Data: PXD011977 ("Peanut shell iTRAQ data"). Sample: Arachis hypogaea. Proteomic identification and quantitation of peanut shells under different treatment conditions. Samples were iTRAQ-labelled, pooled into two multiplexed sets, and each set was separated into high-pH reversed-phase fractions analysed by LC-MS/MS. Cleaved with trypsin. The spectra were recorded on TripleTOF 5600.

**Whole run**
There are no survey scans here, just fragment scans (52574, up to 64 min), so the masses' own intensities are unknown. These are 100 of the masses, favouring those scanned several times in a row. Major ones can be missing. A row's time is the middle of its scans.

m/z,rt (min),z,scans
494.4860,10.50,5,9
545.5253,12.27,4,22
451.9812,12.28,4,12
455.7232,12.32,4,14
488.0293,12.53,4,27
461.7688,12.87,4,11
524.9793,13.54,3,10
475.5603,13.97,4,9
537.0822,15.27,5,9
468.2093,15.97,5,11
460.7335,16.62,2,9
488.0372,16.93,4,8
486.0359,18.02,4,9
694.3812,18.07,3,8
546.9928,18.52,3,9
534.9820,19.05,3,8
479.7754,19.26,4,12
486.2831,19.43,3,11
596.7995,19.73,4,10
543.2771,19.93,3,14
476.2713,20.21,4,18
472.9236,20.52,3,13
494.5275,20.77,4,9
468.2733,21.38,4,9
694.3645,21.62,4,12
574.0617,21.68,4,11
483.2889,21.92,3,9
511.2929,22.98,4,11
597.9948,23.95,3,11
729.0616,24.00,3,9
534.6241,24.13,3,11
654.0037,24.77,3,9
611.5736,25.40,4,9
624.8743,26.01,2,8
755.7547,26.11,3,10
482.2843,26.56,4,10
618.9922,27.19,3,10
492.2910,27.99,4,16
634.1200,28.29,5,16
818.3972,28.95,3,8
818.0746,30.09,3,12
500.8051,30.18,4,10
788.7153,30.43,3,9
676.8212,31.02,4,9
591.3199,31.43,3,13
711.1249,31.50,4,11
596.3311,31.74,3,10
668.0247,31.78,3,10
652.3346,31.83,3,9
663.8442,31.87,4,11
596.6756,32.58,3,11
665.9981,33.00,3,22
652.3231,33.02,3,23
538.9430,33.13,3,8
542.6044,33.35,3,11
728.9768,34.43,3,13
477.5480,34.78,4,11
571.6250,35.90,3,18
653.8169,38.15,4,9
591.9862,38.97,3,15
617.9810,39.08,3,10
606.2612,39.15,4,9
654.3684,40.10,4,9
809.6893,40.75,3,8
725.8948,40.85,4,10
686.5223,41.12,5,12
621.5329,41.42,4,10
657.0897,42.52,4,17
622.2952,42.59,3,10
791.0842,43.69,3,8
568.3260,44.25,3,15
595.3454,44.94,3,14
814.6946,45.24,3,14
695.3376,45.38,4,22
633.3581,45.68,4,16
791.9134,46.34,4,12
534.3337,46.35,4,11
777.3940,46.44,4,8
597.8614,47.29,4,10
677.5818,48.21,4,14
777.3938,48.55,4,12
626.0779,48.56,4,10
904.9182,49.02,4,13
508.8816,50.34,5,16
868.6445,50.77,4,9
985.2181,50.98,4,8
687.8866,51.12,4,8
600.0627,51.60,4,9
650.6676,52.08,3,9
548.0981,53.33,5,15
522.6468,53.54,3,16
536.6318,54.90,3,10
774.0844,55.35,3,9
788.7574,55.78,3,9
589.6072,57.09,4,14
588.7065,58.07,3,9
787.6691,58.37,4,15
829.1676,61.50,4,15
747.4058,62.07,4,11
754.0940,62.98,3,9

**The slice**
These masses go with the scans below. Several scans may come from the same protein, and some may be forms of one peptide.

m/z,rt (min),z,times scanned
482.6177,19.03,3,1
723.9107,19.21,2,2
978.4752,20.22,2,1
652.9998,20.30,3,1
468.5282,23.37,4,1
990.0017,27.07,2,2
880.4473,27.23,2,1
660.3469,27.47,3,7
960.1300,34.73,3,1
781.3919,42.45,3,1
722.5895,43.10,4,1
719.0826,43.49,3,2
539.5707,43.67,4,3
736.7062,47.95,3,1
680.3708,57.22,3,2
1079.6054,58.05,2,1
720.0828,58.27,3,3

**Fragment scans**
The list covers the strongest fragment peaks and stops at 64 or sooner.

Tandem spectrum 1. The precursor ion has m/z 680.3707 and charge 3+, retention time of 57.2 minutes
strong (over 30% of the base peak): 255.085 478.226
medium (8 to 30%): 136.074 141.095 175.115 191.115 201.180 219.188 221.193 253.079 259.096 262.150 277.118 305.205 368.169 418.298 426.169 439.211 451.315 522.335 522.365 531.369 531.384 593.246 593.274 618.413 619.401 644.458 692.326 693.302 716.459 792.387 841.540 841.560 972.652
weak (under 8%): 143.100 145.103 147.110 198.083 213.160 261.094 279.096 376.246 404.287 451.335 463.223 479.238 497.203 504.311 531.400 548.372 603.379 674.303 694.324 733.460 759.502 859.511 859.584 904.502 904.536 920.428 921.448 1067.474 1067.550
Peak annotations: 262.150 = y(2), 418.298 = b(1), 478.226 = y(4), 531.384 = b(2), 593.246 = y(5), 644.458 = b(3), 674.303 = y(6)-18, 692.326 = y(6), 841.540 = b(5)-18, 920.428 = y(8), 972.652 = b(6)
Best hit: [iTRAQ8plex]-LLINTLFEVVN[Deamidated]SESR
Confidence: high

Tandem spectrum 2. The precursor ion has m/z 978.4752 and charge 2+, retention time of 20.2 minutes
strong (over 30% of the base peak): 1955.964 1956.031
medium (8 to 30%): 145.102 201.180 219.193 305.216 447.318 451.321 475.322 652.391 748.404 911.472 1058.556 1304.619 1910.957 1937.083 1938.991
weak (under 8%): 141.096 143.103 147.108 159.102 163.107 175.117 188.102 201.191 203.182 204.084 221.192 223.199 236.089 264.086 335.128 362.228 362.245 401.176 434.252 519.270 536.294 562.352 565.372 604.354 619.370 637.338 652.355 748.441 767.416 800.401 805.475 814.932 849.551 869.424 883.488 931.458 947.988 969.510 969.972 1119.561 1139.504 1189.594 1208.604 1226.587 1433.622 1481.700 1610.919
Peak annotations: 305.216 = tag ion, 362.228 = b(1), 447.318 = a(2), 451.321 = y(1), 475.322 = b(2), 562.352 = b(3), 565.372 = y(2), 619.370 = b(4), 652.391 = y(3), 748.404 = b(5), 767.416 = y(4), 883.488 = a(6), 911.472 = b(6), 969.510 = parent-18^2, 969.972 = parent-17^2, 1058.556 = b(7), 1189.594 = b(8), 1208.604 = y(7), 1304.619 = b(9), 1481.700 = y(10)
Best hit: [iTRAQ8plex]-GISGEYFMDSNK[iTRAQ8plex]
Confidence: high

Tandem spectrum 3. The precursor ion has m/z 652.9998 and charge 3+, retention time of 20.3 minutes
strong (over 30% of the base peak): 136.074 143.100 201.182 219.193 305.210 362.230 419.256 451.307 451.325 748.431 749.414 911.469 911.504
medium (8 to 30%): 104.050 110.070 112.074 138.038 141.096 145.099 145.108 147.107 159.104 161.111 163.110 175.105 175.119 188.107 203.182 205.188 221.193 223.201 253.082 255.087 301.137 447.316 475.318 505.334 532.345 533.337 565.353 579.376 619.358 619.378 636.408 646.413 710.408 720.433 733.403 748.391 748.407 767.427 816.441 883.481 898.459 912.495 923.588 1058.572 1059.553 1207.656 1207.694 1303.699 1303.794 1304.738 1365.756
Peak annotations: 104.050 = imm M, 136.074 = imm Y, 305.210 = tag ion, 362.230 = b(1), 447.316 = a(2), 451.325 = y(1), 475.318 = b(2), 565.353 = y(2), 619.378 = b(4), 748.407 = b(5), 749.414 = y(4)-18, 767.427 = y(4), 883.481 = a(6), 898.459 = y(5), 911.469 = b(6)
Best hit: [iTRAQ8plex]-GISGEYFMDSNK[iTRAQ8plex] picked at isotope +1
Confidence: high

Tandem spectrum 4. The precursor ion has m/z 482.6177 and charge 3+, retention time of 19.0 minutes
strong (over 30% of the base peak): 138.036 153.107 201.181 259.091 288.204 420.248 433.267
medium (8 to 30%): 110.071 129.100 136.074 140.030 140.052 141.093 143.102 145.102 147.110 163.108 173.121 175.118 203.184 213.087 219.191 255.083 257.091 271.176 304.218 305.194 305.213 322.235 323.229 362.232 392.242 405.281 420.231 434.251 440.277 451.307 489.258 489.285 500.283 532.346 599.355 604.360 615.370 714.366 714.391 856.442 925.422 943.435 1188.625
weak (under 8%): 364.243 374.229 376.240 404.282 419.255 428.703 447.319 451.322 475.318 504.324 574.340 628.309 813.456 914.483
Peak annotations: 175.118 = y(1), 271.176 = y(2)-17, 288.204 = y(2), 305.213 = tag ion, 405.281 = a(1), 433.267 = b(1), 500.283 = y(4), 532.346 = b(2), 599.355 = y(5), 615.370 = b(3)-18, 714.366 = y(6), 813.456 = y(7), 914.483 = y(8)
Best hit: [iTRAQ8plex]-QVTVDVPDIR
Confidence: high

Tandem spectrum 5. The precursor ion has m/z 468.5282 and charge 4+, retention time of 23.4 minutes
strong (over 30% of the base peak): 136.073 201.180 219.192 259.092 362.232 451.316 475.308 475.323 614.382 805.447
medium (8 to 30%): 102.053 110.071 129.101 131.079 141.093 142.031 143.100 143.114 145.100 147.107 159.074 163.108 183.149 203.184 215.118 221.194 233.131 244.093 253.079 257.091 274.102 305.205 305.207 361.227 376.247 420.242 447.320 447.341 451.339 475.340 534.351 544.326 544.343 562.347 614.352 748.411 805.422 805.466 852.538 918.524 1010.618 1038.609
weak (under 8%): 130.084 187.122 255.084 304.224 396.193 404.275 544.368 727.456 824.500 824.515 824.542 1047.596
Peak annotations: 136.073 = imm Y, 244.093 = int. ADG, 274.102 = int. SAD, 362.232 = b(1), 447.320 = a(2), 451.316 = y(1), 475.323 = b(2), 534.351 = a(3), 544.343 = b(3)-18, 562.347 = b(3), 614.382 = y(2), 727.456 = y(3), 748.411 = b(5), 805.447 = b(6), 824.515 = y(4), 918.524 = b(7)
Best hit: [iTRAQ8plex]-GLSADGIEPLYK[iTRAQ8plex]
Confidence: high

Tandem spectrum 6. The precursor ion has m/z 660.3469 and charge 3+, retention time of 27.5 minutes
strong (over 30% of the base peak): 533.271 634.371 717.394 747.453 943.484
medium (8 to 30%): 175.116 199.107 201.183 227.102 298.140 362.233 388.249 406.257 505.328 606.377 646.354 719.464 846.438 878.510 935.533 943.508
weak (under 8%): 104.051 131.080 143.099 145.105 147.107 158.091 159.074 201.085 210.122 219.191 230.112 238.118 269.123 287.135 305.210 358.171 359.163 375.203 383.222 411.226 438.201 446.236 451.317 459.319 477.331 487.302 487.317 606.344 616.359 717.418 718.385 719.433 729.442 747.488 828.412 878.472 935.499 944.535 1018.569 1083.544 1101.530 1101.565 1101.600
Peak annotations: 104.051 = imm M, 158.091 = y(1)-17, 175.116 = y(1), 199.107 = int. TP, 227.102 = int. PE, 287.135 = y(2)-17, 298.140 = int. PEA, 358.171 = y(3)-17, 375.203 = y(3), 406.257 = b(1), 411.226 = int. PEAI, 446.236 = y(4), 477.331 = a(2), 487.317 = b(2)-18, 505.328 = b(2), 533.271 = y(5), 606.377 = a(3), 616.359 = b(3)-18, 634.371 = b(3), 646.354 = y(6), 717.394 = y(7), 719.464 = a(4), 729.442 = b(4)-18, 747.453 = b(4), 828.412 = y(8)-18, 846.438 = y(8), 878.510 = b(5), 935.533 = b(6), 943.484 = y(9), 1018.569 = b(7)-18, 1083.544 = y(11)-18, 1101.565 = y(11)
Best hit: [iTRAQ8plex]-TVELMGTPEAISAAER
Confidence: high

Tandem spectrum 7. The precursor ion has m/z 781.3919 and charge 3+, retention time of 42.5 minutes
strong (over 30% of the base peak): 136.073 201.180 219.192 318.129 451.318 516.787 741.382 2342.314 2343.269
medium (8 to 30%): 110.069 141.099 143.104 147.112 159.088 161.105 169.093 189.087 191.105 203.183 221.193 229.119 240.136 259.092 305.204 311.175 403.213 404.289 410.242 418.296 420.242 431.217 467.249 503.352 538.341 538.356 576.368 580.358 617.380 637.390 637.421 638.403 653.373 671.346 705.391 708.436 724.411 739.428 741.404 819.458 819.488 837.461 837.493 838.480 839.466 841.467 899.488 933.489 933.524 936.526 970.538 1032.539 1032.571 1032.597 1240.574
Peak annotations: 136.073 = imm Y, 418.296 = b(1), 451.318 = y(1), 576.368 = b(3), 580.358 = y(2), 739.428 = b(4)
Best hit: [iTRAQ8plex]-ISAYVDQYIEEM[Oxidation]EK[iTRAQ8plex]
Confidence: fairly high

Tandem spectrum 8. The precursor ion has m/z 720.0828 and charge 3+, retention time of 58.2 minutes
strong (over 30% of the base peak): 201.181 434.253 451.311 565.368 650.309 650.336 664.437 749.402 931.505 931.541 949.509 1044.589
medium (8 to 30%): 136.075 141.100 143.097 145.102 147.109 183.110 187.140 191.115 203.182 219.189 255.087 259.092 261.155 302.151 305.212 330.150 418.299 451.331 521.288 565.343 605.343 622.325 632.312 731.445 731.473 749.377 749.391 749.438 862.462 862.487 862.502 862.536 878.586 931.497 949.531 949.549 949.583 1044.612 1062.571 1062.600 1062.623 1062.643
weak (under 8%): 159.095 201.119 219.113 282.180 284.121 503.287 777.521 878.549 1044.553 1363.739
Peak annotations: 219.113 = int. FA, 305.212 = tag ion, 434.253 = b(1), 451.311 = y(1), 521.288 = b(2), 565.368 = y(2), 622.325 = a(3), 632.312 = b(3)-18, 650.336 = b(3), 664.437 = y(3), 749.402 = b(4), 777.521 = y(4), 862.487 = b(5), 878.549 = y(5), 931.505 = b(6)-18, 949.509 = b(6), 949.583 = y(6), 1044.589 = b(7)-18, 1062.600 = b(7), 1363.739 = b(10)-18
Best hit: [iTRAQ8plex]-ESEVLSLFATIVNK[iTRAQ8plex]
Confidence: high

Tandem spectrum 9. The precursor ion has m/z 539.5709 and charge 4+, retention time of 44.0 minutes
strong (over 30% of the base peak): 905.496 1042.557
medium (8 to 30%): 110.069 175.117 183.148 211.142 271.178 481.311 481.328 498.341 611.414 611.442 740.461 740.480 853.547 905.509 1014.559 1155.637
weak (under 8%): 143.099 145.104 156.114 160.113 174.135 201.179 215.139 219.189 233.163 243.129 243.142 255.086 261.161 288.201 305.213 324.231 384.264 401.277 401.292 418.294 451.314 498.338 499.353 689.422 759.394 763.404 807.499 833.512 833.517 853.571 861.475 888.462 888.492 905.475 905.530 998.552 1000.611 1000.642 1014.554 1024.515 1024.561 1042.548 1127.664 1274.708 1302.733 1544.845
Peak annotations: 110.069 = imm H, 175.117 = y(1), 183.148 = int. LP-28, 211.142 = int. LP, 233.163 = int. LF-28, 261.161 = int. LF, 271.178 = y(2)-17, 288.201 = y(2), 305.213 = tag ion, 384.264 = y(3)-17, 401.292 = y(3), 418.294 = b(1), 481.311 = y(4)-17, 498.341 = y(4), 611.414 = y(5), 689.422 = b(3), 740.461 = y(6), 853.547 = y(7), 888.462 = b(5)-17, 905.496 = b(5), 1000.611 = y(8), 1014.559 = a(6), 1024.561 = b(6)-18, 1042.557 = b(6), 1155.637 = b(7), 1274.708 = a(8), 1302.733 = b(8), 1544.845 = b(10)
Best hit: [iTRAQ8plex]-IRDTDHLFLELPLLR
Confidence: high

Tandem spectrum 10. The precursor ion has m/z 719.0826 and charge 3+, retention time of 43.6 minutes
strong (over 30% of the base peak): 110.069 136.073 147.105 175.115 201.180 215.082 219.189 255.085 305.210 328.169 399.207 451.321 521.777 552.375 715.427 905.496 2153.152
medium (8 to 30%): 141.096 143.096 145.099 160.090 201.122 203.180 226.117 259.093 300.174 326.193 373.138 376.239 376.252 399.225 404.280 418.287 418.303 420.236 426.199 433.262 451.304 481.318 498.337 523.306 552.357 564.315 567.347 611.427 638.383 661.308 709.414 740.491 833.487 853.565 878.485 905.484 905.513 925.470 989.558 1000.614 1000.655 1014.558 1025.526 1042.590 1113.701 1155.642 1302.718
Same neutral mass as scan 9, at another charge and at about the same time. The peaks in common include that scan's b(1), b(5), b(7), b(8), y(4), y(5), y(7) and y(8).
Peak annotations: 110.069 = imm H, 305.210 = tag ion, 418.303 = b(1), 481.318 = y(4)-17, 498.337 = y(4), 521.777 = b(6)^2, 611.427 = y(5), 853.565 = y(7), 905.496 = b(5), 1000.614 = y(8), 1025.526 = b(6)-17, 1113.701 = y(9), 1155.642 = b(7), 1302.718 = b(8)
Best hit: [iTRAQ8plex]-IRDTDHLFLELPLLR
Confidence: high

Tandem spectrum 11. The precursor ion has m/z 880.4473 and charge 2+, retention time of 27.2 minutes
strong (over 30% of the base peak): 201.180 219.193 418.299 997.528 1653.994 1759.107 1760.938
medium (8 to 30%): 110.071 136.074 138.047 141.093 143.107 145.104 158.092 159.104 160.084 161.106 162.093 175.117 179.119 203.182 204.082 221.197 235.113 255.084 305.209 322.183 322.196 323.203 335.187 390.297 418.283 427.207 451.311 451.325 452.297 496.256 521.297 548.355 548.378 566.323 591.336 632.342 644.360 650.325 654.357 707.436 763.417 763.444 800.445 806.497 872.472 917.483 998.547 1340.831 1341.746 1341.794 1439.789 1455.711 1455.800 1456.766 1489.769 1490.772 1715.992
Peak annotations: 110.071 = imm H, 158.092 = y(1)-17, 175.117 = y(1), 322.183 = y(2), 521.297 = b(2), 650.325 = b(3), 763.417 = b(4), 997.528 = b(6)
Best hit: [iTRAQ8plex]-TDEIPHIVNDFR
Confidence: very low

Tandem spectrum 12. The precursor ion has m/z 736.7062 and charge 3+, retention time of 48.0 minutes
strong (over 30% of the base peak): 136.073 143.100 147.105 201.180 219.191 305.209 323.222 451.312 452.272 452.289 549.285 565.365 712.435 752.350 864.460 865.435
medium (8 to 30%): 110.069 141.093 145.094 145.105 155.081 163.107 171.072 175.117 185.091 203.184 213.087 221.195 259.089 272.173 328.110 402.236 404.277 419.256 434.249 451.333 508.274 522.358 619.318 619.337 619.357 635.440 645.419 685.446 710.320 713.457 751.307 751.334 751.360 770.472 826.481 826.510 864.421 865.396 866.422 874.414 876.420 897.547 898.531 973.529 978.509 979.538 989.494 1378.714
Peak annotations: 175.117 = y(1), 305.209 = tag ion, 402.236 = y(4), 434.249 = b(1), 619.337 = b(3), 874.414 = y(8), 876.420 = b(5), 989.494 = b(6)
Best hit: [iTRAQ8plex]-ENAPC[Carbamidomethyl]IVFVDEIDAVGR
Confidence: fairly high

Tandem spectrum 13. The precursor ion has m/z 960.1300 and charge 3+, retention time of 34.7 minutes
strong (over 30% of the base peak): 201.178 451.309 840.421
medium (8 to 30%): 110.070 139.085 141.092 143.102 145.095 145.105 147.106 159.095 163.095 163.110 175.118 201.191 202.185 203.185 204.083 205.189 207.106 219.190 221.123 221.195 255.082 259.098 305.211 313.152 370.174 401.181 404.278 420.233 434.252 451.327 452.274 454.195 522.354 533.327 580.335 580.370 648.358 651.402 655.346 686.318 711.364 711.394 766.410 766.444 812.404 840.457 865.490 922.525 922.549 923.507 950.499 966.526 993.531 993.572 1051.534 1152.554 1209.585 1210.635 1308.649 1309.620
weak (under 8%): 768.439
Peak annotations: 305.211 = tag ion, 313.152 = int. PNT, 370.174 = int. PNTG, 451.309 = y(1), 452.274 = b(1), 522.354 = y(2), 580.335 = b(2), 651.402 = y(3), 711.394 = b(3), 766.410 = y(4), 840.421 = b(4), 865.490 = y(5), 922.525 = y(6), 993.572 = y(7), 1051.534 = b(6), 1152.554 = b(7), 1209.585 = b(8), 1308.649 = b(9)
Best hit: [iTRAQ8plex]-FQMEPNTGVTFDDVAGVDEAK[iTRAQ8plex]
Confidence: high

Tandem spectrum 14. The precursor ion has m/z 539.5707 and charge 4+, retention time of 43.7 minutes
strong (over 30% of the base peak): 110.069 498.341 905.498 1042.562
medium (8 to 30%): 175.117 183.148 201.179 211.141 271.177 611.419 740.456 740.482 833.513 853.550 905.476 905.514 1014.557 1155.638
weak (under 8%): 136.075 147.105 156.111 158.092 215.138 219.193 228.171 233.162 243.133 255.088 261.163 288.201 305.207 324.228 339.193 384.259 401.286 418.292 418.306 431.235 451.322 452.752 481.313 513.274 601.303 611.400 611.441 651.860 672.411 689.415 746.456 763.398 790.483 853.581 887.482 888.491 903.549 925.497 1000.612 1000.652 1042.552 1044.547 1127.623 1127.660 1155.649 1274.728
Same precursor as scan 9 and at about the same time. The peaks in common include scan 9's y(1), y(2), y(3), y(4), y(5), y(6), y(7) and y(8).
Peak annotations: 110.069 = imm H, 158.092 = y(1)-17, 175.117 = y(1), 215.138 = int. LE-28, 243.133 = int. LE, 271.177 = y(2)-17, 288.201 = y(2), 324.228 = int. LPL, 384.259 = y(3)-17, 401.286 = y(3), 418.292 = b(1), 481.313 = y(4)-17, 498.341 = y(4), 513.274 = b(6)-17^2, 611.419 = y(5), 651.860 = b(8)^2, 672.411 = b(3)-17, 689.415 = b(3), 740.456 = y(6), 790.483 = b(4), 853.550 = y(7), 887.482 = b(5)-18, 905.498 = b(5), 1000.612 = y(8), 1014.557 = a(6), 1042.562 = b(6), 1155.638 = b(7)
Best hit: [iTRAQ8plex]-IRDTDHLFLELPLLR
Confidence: high

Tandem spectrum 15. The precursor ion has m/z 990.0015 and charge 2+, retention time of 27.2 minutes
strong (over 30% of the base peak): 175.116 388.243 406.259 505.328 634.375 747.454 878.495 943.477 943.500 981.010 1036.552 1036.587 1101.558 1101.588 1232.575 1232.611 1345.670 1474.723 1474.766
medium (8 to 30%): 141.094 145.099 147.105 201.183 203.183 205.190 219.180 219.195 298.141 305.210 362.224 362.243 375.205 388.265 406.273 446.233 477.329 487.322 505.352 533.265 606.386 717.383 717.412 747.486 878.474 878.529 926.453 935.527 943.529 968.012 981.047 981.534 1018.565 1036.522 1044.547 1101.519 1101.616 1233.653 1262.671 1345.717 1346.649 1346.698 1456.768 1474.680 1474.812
The same neutral mass as scan 6, in a different charge state and at about the same time. Shared peaks include scan 6's b(6), y(1), y(3), y(4), y(5), y(7), y(9) and y(11).
Peak annotations: 175.116 = y(1), 298.141 = int. PEA, 305.210 = tag ion, 375.205 = y(3), 406.259 = b(1), 446.233 = y(4), 477.329 = a(2), 487.322 = b(2)-18, 505.328 = b(2), 533.265 = y(5), 606.386 = a(3), 634.375 = b(3), 717.383 = y(7), 747.454 = b(4), 878.495 = b(5), 926.453 = y(9)-17, 935.527 = b(6), 943.477 = y(9), 981.010 = parent-18^2, 1018.565 = b(7)-18, 1036.552 = b(7), 1044.547 = y(10), 1101.558 = y(11), 1232.611 = y(12), 1262.671 = b(9), 1345.670 = y(13), 1474.723 = y(14)
Best hit: [iTRAQ8plex]-TVELMGTPEAISAAER
Confidence: high

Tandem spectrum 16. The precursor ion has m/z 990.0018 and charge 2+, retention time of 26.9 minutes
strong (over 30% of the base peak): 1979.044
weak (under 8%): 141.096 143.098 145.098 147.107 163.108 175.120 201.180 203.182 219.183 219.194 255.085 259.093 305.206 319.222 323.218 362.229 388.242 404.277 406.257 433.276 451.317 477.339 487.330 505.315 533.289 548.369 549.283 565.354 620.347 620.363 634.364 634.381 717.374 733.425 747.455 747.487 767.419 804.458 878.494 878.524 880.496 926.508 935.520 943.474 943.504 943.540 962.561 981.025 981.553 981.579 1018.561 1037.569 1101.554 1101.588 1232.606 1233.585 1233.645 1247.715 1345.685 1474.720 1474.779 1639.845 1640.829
Same precursor as scan 15 and at about the same time. Recurring here: scan 15's b(5), b(6), y(1), y(9), y(11), y(12), y(13) and y(14).
Peak annotations: 175.120 = y(1), 406.257 = b(1), 477.339 = a(2), 634.364 = b(3), 747.455 = b(4), 878.494 = b(5), 935.520 = b(6), 943.474 = y(9), 981.025 = parent-18^2, 1018.561 = b(7)-18, 1101.554 = y(11), 1232.606 = y(12), 1345.685 = y(13), 1474.720 = y(14), 1979.044 = parent
Best hit: [iTRAQ8plex]-TVELMGTPEAISAAER
Confidence: high

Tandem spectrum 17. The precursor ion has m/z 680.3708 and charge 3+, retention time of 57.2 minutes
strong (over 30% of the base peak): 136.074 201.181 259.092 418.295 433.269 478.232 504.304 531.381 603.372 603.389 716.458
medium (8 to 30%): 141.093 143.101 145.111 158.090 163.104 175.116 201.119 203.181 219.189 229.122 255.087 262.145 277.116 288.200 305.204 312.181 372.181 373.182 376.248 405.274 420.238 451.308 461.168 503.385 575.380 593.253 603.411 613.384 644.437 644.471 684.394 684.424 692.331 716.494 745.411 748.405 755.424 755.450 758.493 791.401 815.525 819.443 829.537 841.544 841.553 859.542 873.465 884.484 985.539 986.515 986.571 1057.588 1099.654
Same precursor as scan 1 and at about the same time. The peaks in common include scan 1's b(1), b(2), b(3), y(4), y(5) and y(6).
Peak annotations: 158.090 = y(1)-17, 175.116 = y(1), 373.182 = y(3)-18, 418.295 = b(1), 478.232 = y(4), 503.385 = a(2), 531.381 = b(2), 593.253 = y(5), 644.471 = b(3), 692.331 = y(6), 758.493 = b(4), 791.401 = y(7), 841.544 = b(5)-18, 859.542 = b(5)
Best hit: [iTRAQ8plex]-LLINTLFEVVN[Deamidated]SESR
Confidence: high

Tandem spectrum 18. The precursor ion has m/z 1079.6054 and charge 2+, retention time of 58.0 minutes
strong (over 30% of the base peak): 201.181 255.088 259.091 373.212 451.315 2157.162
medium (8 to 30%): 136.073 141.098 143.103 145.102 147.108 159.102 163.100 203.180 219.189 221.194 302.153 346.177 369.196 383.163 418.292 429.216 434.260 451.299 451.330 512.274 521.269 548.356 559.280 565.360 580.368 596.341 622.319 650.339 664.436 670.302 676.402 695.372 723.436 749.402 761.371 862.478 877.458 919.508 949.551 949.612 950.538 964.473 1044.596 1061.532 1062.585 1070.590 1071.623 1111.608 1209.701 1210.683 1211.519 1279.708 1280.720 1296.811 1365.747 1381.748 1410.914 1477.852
Same neutral mass as scan 8, at another charge and at about the same time. Recurring here: scan 8's b(1), b(3), b(4), b(5), b(7), y(1), y(2) and y(3).
Peak annotations: 434.260 = b(1), 451.315 = y(1), 565.360 = y(2), 650.339 = b(3), 664.436 = y(3), 749.402 = b(4), 862.478 = b(5), 949.612 = y(6), 1044.596 = b(7)-18, 1062.585 = b(7), 1280.720 = b(9), 1296.811 = y(9), 1381.748 = b(10)
Best hit: [iTRAQ8plex]-ESEVLSLFATIVNK[iTRAQ8plex]
Confidence: high

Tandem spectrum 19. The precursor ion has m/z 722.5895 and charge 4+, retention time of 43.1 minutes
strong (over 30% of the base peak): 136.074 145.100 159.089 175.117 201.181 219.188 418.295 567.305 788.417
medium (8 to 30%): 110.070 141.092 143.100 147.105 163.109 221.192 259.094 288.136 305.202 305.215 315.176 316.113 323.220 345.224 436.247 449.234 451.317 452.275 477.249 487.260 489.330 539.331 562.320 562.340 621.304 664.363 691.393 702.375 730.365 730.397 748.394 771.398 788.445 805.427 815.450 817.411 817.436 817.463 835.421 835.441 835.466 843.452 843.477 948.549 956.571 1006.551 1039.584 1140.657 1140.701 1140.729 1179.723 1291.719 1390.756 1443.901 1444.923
Peak annotations: 110.070 = imm H, 159.089 = imm W, 175.117 = y(1), 316.113 = int. AED, 418.295 = b(1), 449.234 = y(3), 489.330 = b(2), 562.320 = y(4), 691.393 = b(4), 730.397 = b(5)-18, 771.398 = y(6)-17, 788.417 = y(6), 817.436 = b(6)-18, 835.441 = b(6), 948.549 = b(7)
Best hit: [iTRAQ8plex]-IASDGSIMEWAEDFQDPEIHHR
Confidence: fairly high

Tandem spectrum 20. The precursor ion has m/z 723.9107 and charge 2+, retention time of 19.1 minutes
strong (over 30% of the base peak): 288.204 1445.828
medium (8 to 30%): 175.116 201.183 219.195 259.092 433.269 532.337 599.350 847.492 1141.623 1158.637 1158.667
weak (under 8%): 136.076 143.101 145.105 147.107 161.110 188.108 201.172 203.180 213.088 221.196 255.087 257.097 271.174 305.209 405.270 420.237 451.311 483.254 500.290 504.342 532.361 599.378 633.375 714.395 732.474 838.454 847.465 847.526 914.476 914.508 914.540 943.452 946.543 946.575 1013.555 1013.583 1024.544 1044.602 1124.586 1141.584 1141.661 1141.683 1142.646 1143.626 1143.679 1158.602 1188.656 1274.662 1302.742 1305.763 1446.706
Peak annotations: 175.116 = y(1), 213.088 = int. PD, 271.174 = y(2)-17, 288.204 = y(2), 305.209 = tag ion, 405.270 = a(1), 433.269 = b(1), 483.254 = y(4)-17, 500.290 = y(4), 504.342 = a(2), 532.337 = b(2), 599.350 = y(5), 633.375 = b(3), 847.492 = b(5), 914.508 = y(8), 946.543 = b(6), 1013.555 = y(9), 1141.623 = b(8)-17, 1158.637 = b(8), 1445.828 = parent
Best hit: [iTRAQ8plex]-QVTVDVPDIR picked at isotope +1
Confidence: high

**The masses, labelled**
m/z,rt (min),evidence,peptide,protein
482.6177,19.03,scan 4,[iTRAQ8plex]-QVTVDVPDIR,a variant or close relative of AAA+ ATPase domain-containing protein (A0A445DM32)
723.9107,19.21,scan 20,[iTRAQ8plex]-QVTVDVPDIR picked at isotope +1,a variant or close relative of AAA+ ATPase domain-containing protein (A0A445DM32)
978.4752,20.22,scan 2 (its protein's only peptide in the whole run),[iTRAQ8plex]-GISGEYFMDSNK[iTRAQ8plex],Short-chain dehydrogenase TIC 32 (A0A445DTR1) (rests on one peptide)
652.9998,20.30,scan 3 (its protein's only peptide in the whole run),[iTRAQ8plex]-GISGEYFMDSNK[iTRAQ8plex] picked at isotope +1,Short-chain dehydrogenase TIC 32 (A0A445DTR1) (rests on one peptide)
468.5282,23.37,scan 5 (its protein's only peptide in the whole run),[iTRAQ8plex]-GLSADGIEPLYK[iTRAQ8plex],Large ribosomal subunit protein uL18 C-terminal eukaryotes domain-containing protein (A0A445BP56) (rests on one peptide)
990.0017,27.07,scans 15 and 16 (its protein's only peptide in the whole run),[iTRAQ8plex]-TVELMGTPEAISAAER,Major facilitator superfamily (MFS) profile domain-containing protein (A0A445CXA7) (rests on one peptide)
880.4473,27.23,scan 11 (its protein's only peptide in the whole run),[iTRAQ8plex]-TDEIPHIVNDFR (only a guess),"NADH:flavin oxidoreductase/NADH oxidase N-terminal domain-containing protein (A0A445CWS4), if the peptide is right (rests on one peptide)"
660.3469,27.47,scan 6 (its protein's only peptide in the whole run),[iTRAQ8plex]-TVELMGTPEAISAAER,Major facilitator superfamily (MFS) profile domain-containing protein (A0A445CXA7) (rests on one peptide)
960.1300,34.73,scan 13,[iTRAQ8plex]-FQMEPNTGVTFDDVAGVDEAK[iTRAQ8plex],AAA+ ATPase domain-containing protein (A0A445DM32)
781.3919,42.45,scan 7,[iTRAQ8plex]-ISAYVDQYIEEM[Oxidation]EK[iTRAQ8plex],methionine--tRNA ligase (A0A445E2D4)
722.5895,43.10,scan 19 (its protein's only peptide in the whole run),[iTRAQ8plex]-IASDGSIMEWAEDFQDPEIHHR,Alpha-L-fucosidase (A0A445BF30) (rests on one peptide)
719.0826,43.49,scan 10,[iTRAQ8plex]-IRDTDHLFLELPLLR,methionine--tRNA ligase (A0A445E2D4)
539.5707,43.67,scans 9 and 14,[iTRAQ8plex]-IRDTDHLFLELPLLR,methionine--tRNA ligase (A0A445E2D4)
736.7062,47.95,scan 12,[iTRAQ8plex]-ENAPC[Carbamidomethyl]IVFVDEIDAVGR,AAA+ ATPase domain-containing protein (A0A445DM32)
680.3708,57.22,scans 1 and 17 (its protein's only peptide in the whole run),[iTRAQ8plex]-LLINTLFEVVN[Deamidated]SESR,AAA+ ATPase domain-containing protein (A0A445C241) (rests on one peptide)
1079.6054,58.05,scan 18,[iTRAQ8plex]-ESEVLSLFATIVNK[iTRAQ8plex],methionine--tRNA ligase (A0A445E2D4)
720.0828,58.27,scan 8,[iTRAQ8plex]-ESEVLSLFATIVNK[iTRAQ8plex],methionine--tRNA ligase (A0A445E2D4)

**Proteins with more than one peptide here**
- Scans 4, 12, 13 and 20: 3 peptides of AAA+ ATPase domain-containing protein (Ahy_A03g010386, A0A445DM32) or of its close relatives.
- Scans 7, 8, 9, 10, 14 and 18: 3 peptides of methionine--tRNA ligase (Ahy_A03g016141, A0A445E2D4). These scans cover residues 259-273, 508-521 and 1734-1747 of its 2009 residues.